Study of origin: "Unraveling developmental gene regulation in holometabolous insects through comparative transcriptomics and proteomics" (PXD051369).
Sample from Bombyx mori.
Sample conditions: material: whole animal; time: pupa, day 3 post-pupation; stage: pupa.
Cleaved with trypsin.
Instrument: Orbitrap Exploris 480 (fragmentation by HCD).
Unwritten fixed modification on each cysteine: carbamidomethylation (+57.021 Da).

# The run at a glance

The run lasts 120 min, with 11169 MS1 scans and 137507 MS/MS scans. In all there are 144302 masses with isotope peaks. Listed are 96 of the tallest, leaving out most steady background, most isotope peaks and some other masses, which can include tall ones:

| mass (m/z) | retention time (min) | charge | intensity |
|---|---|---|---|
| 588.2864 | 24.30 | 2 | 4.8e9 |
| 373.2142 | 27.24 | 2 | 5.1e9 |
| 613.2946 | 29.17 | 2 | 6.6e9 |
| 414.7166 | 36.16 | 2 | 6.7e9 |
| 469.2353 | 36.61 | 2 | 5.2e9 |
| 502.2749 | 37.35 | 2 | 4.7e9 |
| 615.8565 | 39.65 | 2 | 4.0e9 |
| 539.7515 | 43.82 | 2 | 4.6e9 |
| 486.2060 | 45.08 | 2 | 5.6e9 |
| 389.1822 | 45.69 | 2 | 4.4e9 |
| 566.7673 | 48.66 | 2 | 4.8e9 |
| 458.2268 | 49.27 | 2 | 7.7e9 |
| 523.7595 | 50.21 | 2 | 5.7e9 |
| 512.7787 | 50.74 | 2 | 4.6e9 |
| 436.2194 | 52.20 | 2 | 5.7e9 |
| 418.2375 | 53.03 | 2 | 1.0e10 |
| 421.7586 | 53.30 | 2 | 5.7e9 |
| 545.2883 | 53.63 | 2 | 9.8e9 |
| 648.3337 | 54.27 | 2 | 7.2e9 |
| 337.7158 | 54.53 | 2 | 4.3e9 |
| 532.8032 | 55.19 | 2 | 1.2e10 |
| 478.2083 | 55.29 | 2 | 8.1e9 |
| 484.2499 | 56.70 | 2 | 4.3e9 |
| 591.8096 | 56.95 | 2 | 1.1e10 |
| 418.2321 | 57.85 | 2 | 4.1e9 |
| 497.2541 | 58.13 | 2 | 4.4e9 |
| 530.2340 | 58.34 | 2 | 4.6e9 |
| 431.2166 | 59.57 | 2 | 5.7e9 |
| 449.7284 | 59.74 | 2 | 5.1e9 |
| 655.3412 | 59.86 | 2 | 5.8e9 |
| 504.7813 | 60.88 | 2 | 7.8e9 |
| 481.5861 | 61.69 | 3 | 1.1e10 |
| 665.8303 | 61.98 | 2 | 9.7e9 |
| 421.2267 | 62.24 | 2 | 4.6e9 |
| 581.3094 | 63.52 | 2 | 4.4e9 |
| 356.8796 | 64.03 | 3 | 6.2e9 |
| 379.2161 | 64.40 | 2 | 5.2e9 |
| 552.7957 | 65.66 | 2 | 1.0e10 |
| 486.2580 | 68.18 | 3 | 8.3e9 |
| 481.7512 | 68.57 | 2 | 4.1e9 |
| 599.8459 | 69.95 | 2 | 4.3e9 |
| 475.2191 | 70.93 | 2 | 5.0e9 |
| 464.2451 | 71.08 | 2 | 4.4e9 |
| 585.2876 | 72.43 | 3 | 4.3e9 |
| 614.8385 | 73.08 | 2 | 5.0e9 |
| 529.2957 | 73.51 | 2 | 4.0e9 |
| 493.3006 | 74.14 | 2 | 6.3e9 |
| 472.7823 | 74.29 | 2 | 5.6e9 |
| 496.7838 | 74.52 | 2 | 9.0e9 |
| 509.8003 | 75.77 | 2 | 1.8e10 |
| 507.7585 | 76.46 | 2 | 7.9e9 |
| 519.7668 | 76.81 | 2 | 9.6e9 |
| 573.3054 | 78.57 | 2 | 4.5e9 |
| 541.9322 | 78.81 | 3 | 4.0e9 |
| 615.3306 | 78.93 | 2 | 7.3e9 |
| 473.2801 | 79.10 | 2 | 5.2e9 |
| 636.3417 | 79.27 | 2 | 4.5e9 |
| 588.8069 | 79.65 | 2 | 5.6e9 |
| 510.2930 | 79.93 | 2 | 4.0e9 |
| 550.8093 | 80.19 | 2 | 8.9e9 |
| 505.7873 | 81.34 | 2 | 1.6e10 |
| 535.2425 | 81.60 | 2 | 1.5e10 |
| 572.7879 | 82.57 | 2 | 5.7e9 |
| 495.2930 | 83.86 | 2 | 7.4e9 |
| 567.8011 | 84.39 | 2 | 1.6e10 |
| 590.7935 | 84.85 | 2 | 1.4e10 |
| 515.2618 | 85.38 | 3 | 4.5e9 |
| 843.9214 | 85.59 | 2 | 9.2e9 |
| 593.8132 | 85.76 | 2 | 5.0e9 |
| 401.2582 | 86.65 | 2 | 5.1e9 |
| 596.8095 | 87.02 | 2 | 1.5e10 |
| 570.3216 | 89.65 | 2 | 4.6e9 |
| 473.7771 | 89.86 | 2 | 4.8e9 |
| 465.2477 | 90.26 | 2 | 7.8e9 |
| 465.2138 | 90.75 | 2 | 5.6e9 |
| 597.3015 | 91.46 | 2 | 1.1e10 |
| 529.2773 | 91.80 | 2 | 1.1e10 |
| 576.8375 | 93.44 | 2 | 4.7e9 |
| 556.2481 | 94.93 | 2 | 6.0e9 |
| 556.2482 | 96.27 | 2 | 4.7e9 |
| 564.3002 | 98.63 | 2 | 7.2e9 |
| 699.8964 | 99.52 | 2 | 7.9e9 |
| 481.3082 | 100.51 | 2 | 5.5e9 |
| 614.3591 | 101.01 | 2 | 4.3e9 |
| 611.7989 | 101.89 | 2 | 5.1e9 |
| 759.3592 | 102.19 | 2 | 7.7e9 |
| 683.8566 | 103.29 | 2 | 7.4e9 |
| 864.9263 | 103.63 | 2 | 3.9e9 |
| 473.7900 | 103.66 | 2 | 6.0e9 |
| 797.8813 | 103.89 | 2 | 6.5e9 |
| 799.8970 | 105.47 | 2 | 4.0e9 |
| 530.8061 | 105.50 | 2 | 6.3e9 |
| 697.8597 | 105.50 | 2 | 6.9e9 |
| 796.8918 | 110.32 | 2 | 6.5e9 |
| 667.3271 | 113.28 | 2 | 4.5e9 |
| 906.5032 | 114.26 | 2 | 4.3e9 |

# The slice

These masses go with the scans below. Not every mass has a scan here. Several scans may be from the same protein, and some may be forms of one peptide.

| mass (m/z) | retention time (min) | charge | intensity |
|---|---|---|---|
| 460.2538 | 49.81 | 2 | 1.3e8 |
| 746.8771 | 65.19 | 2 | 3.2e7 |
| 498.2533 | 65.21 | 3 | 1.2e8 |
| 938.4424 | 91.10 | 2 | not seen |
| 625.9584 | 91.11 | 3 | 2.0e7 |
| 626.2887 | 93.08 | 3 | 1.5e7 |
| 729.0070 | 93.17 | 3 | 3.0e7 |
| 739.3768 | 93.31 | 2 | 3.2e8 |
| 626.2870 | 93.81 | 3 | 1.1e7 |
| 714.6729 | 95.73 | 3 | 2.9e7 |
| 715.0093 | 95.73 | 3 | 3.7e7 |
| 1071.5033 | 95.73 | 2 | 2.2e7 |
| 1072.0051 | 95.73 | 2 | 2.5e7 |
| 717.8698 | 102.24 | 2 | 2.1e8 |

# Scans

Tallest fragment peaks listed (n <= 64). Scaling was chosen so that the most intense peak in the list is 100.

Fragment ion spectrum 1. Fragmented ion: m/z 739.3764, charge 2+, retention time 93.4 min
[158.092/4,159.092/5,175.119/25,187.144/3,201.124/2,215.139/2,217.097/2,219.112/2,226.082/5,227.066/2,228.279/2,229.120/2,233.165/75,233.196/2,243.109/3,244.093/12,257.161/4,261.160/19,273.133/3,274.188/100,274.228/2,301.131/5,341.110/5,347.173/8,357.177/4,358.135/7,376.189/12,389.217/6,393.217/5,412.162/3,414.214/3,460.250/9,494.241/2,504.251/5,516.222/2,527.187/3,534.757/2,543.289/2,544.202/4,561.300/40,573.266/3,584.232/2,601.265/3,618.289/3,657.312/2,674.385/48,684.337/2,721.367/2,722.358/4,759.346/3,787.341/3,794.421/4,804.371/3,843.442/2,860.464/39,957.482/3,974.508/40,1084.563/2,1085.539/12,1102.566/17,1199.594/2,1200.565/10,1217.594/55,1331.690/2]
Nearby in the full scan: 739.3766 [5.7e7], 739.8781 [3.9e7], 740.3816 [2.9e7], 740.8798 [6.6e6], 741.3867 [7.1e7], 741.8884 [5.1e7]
Fragment assignments:
y1	175.119
y2	274.188
y3	389.217
y4	460.250
y5	561.300
y6	674.385
y7	860.464
y8	974.508
y9	1102.566
y10	1217.594
b2	261.160
b3	376.189
b4	504.251
b5	618.289
b6	804.371
y1-NH3	158.092
y2-NH3	257.161
y5-H2O	543.289
y7-NH3	843.442
y8-NH3	957.482
y9-H2O	1084.563
y9-NH3	1085.539
y10-H2O	1199.594
y10-NH3	1200.565
b5-NH3	601.265
b6-NH3	787.341
a2	233.165
IT-CO internal	187.144
ID-CO internal	201.124
IT internal	215.139
ID internal	229.120
QN internal	243.109
DQ internal	244.093
NW-CO internal	273.133
NW internal	301.131
IDQ internal	357.177
DQN internal	358.135
NWI internal	414.214
immonium W	159.092
Likeliest peptide: FIDQNWITADVR
Reliability: 99%
Next best: none
Source protein: Carboxylic ester hydrolase (100169705, B3GEF6)

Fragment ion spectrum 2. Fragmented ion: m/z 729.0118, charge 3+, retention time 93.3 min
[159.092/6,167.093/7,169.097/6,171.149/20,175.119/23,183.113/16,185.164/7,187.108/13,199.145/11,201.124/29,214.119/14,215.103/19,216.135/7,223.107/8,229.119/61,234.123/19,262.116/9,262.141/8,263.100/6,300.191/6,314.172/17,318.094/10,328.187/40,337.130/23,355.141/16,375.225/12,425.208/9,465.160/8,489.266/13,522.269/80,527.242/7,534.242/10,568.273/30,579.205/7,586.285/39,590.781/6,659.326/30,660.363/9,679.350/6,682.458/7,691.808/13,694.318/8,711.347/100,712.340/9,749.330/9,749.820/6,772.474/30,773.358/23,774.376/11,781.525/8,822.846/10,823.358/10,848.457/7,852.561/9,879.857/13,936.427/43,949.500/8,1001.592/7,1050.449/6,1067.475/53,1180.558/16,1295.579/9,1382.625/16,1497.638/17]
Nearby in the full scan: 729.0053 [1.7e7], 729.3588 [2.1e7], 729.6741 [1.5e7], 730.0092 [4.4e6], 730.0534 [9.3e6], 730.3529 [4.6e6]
Fragment assignments:
y1	175.119
y3	425.208
y4	522.269
y5	659.326
y6	773.358
y7	936.427
y8	1067.475
y8^2+	534.242
y9	1180.558
y9^2+	590.781
y10	1295.579
y11	1382.625
y11^2+	691.808
y12	1497.638
y12^2+	749.330
y13^2+	822.846
b2	229.119
b3	328.187
y8-NH3	1050.449
b14-H2O^2+	823.358
a2	201.124
a3	300.191
VV-CO internal	171.149
DV-CO internal	187.108
VV internal	199.145
VN internal	214.119
DV internal	215.103
NF-CO internal	234.123
NF internal	262.116
FD internal	263.100
DVV internal	314.172
DSD internal	318.094
FDSD internal	465.160
Likeliest peptide: LDVVNFDSDIMYNHPSYR
Reliability: 90%
Next best: none
Source protein: Carboxylic ester hydrolase (100169705, B3GEF6)

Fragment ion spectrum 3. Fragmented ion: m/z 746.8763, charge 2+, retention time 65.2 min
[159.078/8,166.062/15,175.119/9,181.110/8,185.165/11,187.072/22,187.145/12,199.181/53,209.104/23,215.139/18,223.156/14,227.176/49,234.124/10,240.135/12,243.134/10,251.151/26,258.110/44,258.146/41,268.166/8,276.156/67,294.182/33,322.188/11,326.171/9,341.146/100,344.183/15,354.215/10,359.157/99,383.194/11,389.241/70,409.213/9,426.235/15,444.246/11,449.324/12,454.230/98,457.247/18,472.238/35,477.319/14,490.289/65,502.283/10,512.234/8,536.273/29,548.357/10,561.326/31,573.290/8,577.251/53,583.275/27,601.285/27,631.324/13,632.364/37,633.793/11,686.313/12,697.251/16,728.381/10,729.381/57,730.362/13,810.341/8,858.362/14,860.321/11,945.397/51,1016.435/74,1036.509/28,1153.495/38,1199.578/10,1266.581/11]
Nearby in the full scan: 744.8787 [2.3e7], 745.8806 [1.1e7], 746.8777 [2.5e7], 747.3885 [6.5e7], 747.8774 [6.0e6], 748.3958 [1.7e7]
Fragment assignments:
y2	294.182
y3	457.247
y5	686.313
y7	858.362
y8	945.397
y9	1016.435
y10	1153.495
y10^2+	577.251
y11	1266.581
y11^2+	633.793
b2	227.176
b4	477.319
b5	548.357
b10	1036.509
b11	1199.578
a2	199.181
a4	449.324
IHA internal	322.188
Likeliest peptide: LIIHASGDNDYFK
Reliability: 99%
Next best: none
Source protein: Carboxylic ester hydrolase (100169705, B3GEF6)

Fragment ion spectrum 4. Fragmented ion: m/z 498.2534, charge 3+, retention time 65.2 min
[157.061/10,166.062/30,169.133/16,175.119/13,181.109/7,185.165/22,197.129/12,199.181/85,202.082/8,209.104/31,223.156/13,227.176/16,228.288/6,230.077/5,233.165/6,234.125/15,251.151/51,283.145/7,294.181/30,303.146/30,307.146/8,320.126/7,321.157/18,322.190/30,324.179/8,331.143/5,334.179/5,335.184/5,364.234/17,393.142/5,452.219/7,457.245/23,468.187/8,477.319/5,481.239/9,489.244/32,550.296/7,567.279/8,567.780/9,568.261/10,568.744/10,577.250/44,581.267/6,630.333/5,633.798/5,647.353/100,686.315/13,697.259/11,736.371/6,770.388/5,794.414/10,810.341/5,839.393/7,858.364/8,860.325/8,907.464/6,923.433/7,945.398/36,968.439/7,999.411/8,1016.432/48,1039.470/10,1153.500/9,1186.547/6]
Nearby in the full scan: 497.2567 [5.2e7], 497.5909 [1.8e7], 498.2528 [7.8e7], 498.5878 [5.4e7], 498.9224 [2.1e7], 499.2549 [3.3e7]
Same neutral mass as scan 3, in a different charge state and at about the same time. Recurring here: that scan's y3, y5, y7, y8, y9, y10, y10^2+ and y11^2+.
Fragment assignments:
y2	294.181
y3	457.245
y5	686.315
y7	858.364
y8	945.398
y9	1016.432
y10	1153.500
y10^2+	577.250
y11^2+	633.798
b2	227.176
b4	477.319
y9-NH3	999.411
a2	199.181
IHA internal	322.190
IIH internal	364.234
NDY internal	393.142
Likeliest peptide: LIIHASGDNDYFK
Reliability: 99%
Next best: none
Source protein: Carboxylic ester hydrolase (100169705, B3GEF6)

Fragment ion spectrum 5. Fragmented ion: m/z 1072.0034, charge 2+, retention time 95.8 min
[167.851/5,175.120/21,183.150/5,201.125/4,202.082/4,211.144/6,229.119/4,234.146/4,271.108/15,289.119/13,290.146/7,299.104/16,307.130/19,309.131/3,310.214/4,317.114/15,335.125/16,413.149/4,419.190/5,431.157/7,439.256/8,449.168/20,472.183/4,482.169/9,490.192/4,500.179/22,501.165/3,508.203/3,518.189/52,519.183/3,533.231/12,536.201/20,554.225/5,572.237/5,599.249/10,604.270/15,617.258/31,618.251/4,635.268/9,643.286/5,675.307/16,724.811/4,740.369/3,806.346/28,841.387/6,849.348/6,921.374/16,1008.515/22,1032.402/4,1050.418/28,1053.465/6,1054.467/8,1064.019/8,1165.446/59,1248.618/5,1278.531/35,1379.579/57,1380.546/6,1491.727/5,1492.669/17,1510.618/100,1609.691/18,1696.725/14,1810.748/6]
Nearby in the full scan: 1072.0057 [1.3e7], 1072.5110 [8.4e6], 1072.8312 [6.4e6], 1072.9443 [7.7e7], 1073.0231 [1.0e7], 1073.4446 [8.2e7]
Fragment assignments:
y1	175.120
y2	290.146
y3	419.190
y6-NH3	617.258
b13-NH3	1491.727
Likeliest peptide: ARMEALSQAQERHGSAEDR as its M+1 isotope
Reliability: 20%
Next best: DIVQHFYFGDDEVTIESK as its M+1 isotope (15%)

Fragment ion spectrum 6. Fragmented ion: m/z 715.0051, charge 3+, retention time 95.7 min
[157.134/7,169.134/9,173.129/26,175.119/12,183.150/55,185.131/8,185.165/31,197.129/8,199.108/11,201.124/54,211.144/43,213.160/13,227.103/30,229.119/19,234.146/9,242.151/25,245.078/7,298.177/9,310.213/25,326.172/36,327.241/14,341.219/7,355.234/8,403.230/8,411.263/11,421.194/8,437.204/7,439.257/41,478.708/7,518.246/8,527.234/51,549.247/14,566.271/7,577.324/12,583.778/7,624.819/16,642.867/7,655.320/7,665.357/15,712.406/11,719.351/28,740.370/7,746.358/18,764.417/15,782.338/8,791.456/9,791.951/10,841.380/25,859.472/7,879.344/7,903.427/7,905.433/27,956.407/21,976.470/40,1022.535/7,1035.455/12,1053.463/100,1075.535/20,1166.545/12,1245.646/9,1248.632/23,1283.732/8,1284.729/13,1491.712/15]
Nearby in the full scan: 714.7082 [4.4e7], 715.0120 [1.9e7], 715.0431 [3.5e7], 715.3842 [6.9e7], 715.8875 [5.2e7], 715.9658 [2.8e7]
Fragment assignments:
y2	234.146
y5	577.324
y9^2+	518.246
b2	229.119
b6	740.370
b7	903.427
a2	201.124
Likeliest peptide: DIVQHFYFGDDEVTIESK as its M+1 isotope
Reliability: 50%
Next best: none
Source protein: Carboxylic ester hydrolase (100169705, B3GEF6), if the peptide is right

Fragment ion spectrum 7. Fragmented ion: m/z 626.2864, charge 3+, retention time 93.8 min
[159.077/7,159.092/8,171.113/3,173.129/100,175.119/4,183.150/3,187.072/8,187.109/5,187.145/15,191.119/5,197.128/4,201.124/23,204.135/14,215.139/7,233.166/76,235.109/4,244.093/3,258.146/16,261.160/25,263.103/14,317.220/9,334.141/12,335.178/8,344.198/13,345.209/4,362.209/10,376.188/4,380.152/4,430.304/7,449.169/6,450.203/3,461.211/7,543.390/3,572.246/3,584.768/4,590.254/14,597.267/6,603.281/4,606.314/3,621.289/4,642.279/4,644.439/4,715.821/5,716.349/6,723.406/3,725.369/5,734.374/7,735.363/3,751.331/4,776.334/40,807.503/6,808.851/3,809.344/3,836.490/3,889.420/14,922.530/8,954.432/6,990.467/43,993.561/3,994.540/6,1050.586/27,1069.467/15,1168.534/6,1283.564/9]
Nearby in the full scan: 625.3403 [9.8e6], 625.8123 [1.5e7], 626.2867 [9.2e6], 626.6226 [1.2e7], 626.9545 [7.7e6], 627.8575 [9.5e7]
Fragment assignments:
y3	335.178
y4	450.203
y5	597.267
y6	725.369
y8	954.432
y9	1069.467
y10	1168.534
y10^2+	584.768
y11	1283.564
y11^2+	642.279
y12^2+	715.821
y13^2+	751.331
y14^2+	808.851
b2	261.160
b3	376.188
a2	233.166
FDA internal	334.141
DAFD internal	449.169
Likeliest peptide: LFDAFDVDNDKFN[Deamidated]GMK
Reliability: 98%
Next best: none
Source protein: Carboxylic ester hydrolase (100169705, B3GEF6)

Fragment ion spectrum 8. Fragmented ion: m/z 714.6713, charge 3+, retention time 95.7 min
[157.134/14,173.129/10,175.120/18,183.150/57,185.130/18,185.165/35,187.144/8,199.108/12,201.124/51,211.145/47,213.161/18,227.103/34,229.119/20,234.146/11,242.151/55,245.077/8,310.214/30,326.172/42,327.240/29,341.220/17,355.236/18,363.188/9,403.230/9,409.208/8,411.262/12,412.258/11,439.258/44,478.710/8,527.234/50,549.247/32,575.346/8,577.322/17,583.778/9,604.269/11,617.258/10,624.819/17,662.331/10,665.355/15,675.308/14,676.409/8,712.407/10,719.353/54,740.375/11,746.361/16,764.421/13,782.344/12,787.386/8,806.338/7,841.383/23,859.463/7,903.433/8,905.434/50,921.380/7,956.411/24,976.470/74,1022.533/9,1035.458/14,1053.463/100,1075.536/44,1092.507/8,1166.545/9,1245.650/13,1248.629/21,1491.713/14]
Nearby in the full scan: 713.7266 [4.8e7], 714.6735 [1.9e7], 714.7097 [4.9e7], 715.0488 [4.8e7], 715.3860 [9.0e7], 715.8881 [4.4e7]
Fragment assignments:
y2	234.146
y3	363.188
y5	577.322
y10	1092.507
b2	229.119
b6	740.375
b7	903.433
a2	201.124
Likeliest peptide: DIVQHFYFGDDEVTIESK
Reliability: 85%
Next best: none
Source protein: Carboxylic ester hydrolase (100169705, B3GEF6)
Apparently also in the isolation window: LAGLVAWGIGCGQK (2+), giving b2 185.130, b3 242.151, b4 355.236, y5 549.247, y6 662.331, y7 719.353, y8 905.434, y9 976.470, y10 1075.536, y12 1245.650

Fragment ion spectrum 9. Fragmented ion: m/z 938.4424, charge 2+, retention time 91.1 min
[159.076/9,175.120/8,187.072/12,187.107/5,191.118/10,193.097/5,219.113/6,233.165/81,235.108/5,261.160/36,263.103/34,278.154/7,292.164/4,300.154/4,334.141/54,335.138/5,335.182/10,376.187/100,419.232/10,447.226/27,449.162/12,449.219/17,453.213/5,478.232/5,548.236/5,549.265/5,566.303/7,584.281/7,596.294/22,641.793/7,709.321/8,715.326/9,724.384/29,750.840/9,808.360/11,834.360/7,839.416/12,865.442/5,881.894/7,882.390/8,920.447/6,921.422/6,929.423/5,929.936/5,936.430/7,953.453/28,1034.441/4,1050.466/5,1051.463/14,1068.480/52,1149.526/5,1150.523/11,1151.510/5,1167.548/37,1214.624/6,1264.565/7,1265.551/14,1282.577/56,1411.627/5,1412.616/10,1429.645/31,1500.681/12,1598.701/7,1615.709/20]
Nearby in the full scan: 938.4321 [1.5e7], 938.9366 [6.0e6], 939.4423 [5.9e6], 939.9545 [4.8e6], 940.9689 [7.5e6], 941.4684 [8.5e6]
Compared with scan 7, the neutral mass is about 0.97 Da lighter. The peaks in common include scan 7's b2 and b3. Shifted by that mass, divided by the ion's charge: that scan's y6 to 724.384, y8 to 953.453, y9 to 1068.480, y10 to 1167.548, y10^2+ to 584.281.
Fragment assignments:
y2	278.154
y4	449.219
y6	724.384
y7	839.416
y8	953.453
y9	1068.480
y10	1167.548
y10^2+	584.281
y11	1282.577
y11^2+	641.793
y12	1429.645
y12^2+	715.326
y13	1500.681
y13^2+	750.840
y14	1615.709
y14^2+	808.360
y15^2+	881.894
b2	261.160
b3	376.187
b4	447.226
b6	709.321
y8-NH3	936.430
y9-H2O	1050.466
y9-NH3	1051.463
y10-NH3	1150.523
y11-H2O	1264.565
y11-NH3	1265.551
y12-H2O	1411.627
y12-NH3	1412.616
a2	233.165
a4	419.232
prec-H2O^2+	929.423
DA-CO internal	159.076
DA internal	187.072
AF-CO internal	191.118
AF internal	219.113
FD-CO internal	235.108
FD internal	263.103
FDA internal	334.141
y15^2+ 13C	882.390
Likeliest peptide: LFDAFDVDNDKFNGMK
Reliability: 90%
Next best: none
Source protein: Carboxylic ester hydrolase (100169705, B3GEF6)

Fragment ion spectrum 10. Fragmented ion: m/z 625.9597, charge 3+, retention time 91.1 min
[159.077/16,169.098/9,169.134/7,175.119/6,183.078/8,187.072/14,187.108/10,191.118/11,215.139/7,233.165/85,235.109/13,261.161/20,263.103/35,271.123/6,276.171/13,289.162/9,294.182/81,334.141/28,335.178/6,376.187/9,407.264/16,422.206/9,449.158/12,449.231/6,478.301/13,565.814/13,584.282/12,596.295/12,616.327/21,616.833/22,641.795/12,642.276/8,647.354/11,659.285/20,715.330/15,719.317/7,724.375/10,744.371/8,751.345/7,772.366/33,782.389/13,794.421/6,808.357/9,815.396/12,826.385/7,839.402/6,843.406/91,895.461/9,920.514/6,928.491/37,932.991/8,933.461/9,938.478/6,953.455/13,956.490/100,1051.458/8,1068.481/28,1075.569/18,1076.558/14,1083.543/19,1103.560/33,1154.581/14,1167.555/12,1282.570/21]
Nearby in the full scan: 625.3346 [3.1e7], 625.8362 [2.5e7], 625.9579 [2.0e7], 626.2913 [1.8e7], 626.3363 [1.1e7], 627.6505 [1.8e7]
The same neutral mass as scan 9, in a different charge state and at about the same time. Recurring here: scan 9's y8, y9, y10, y10^2+, y11, y11^2+, y12^2+ and y14^2+.
Fragment assignments:
y3	335.178
y5	596.295
y6	724.375
y7	839.402
y8	953.455
y9	1068.481
y10	1167.555
y10^2+	584.282
y11	1282.570
y11^2+	641.795
y12^2+	715.330
y14^2+	808.357
b2	261.161
b3	376.187
y9-NH3	1051.458
a2	233.165
FDA internal	334.141
Likeliest peptide: LFDAFDVDNDKFNGMK
Reliability: 99%
Next best: none
Source protein: Carboxylic ester hydrolase (100169705, B3GEF6)

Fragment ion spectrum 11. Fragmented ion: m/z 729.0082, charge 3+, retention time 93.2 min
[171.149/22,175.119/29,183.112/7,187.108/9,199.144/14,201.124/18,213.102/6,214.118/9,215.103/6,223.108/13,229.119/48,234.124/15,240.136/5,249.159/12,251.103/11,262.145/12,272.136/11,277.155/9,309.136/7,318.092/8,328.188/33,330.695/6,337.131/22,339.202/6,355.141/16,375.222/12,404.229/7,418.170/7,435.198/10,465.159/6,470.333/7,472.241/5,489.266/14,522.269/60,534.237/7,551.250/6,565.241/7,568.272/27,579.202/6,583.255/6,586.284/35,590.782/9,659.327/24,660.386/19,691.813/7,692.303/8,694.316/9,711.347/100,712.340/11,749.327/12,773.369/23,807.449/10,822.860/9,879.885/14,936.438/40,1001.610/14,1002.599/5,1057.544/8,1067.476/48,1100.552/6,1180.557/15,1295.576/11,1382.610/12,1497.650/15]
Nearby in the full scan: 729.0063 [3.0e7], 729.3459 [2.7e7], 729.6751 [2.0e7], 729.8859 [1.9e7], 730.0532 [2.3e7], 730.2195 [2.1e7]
Same precursor as scan 2 and at about the same time. Shared peaks include that scan's y9, y9^2+, y10, y11, y11^2+, y12, y12^2+ and y13^2+.
Fragment assignments:
y1	175.119
y4	522.269
y5	659.327
y6	773.369
y7	936.438
y8	1067.476
y8^2+	534.237
y9	1180.557
y9^2+	590.782
y10	1295.576
y11	1382.610
y11^2+	691.813
y12	1497.650
y12^2+	749.327
y13^2+	822.860
y14^2+	879.885
b2	229.119
b3	328.188
a2	201.124
VV-CO internal	171.149
DV-CO internal	187.108
VV internal	199.144
VN internal	214.118
DV internal	215.103
SY-CO internal	223.108
SY internal	251.103
DSD internal	318.092
FDSD internal	465.159
Likeliest peptide: LDVVNFDSDIMYNHPSYR
Reliability: 99%
Next best: none
Source protein: Carboxylic ester hydrolase (100169705, B3GEF6)

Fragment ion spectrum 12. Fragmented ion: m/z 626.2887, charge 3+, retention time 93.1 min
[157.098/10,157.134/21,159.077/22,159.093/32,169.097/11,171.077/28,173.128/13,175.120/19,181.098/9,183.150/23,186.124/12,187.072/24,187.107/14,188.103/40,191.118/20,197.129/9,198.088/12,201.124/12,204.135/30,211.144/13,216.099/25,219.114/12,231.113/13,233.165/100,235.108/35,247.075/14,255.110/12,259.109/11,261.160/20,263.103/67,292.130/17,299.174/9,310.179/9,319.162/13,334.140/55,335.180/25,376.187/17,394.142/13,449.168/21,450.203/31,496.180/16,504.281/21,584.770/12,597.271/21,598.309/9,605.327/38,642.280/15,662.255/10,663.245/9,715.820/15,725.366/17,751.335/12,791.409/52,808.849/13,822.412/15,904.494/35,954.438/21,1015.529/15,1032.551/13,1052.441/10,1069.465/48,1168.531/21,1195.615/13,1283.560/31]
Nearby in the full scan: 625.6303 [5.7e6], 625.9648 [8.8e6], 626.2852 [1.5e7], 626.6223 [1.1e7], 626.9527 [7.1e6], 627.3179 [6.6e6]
Same precursor as scan 7. The peaks in common include scan 7's y9, y10, y10^2+, y11, y11^2+, y12^2+, y13^2+ and y14^2+.
Fragment assignments:
y4	450.203
y5	597.271
y6	725.366
y8	954.438
y9	1069.465
y10	1168.531
y10^2+	584.770
y11	1283.560
y11^2+	642.280
y12^2+	715.820
y13^2+	751.335
y14^2+	808.849
b2	261.160
b3	376.187
y9-NH3	1052.441
a2	233.165
FDA internal	334.140
DAFD internal	449.168
Likeliest peptide: LFDAFDVDNDKFN[Deamidated]GMK
Reliability: 95%
Next best: none
Source protein: Carboxylic ester hydrolase (100169705, B3GEF6)

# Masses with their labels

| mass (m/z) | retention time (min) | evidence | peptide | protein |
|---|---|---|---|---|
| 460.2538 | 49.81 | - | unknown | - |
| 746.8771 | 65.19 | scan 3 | LIIHASGDNDYFK | Carboxylic ester hydrolase (B3GEF6) |
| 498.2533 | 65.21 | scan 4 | LIIHASGDNDYFK | Carboxylic ester hydrolase (B3GEF6) |
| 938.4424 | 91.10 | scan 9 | LFDAFDVDNDKFNGMK | Carboxylic ester hydrolase (B3GEF6) |
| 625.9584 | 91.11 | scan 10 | LFDAFDVDNDKFNGMK | Carboxylic ester hydrolase (B3GEF6) |
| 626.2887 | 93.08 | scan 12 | LFDAFDVDNDKFN[Deamidated]GMK | Carboxylic ester hydrolase (B3GEF6) |
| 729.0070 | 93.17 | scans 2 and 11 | LDVVNFDSDIMYNHPSYR | Carboxylic ester hydrolase (B3GEF6) |
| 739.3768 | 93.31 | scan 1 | FIDQNWITADVR | Carboxylic ester hydrolase (B3GEF6) |
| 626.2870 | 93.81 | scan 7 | LFDAFDVDNDKFN[Deamidated]GMK | Carboxylic ester hydrolase (B3GEF6) |
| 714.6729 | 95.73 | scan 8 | DIVQHFYFGDDEVTIESK | Carboxylic ester hydrolase (B3GEF6) |
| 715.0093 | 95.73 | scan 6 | DIVQHFYFGDDEVTIESK as its M+1 isotope (uncertain) | Carboxylic ester hydrolase (B3GEF6), if the peptide is right |
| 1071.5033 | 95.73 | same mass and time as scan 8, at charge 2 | DIVQHFYFGDDEVTIESK | Carboxylic ester hydrolase (B3GEF6) |
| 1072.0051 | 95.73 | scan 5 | ARMEALSQAQERHGSAEDR as its M+1 isotope (only a guess) | - |
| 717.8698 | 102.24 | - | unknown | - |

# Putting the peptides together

- Scans 1, 2, 3, 4, 7, 8, 9, 10, 11 and 12: 5 peptides of Carboxylic ester hydrolase (100169705, B3GEF6). These scans cover residues 306-317, 334-346 and 355-406 of its 550 residues. Scan 6 may belong here too.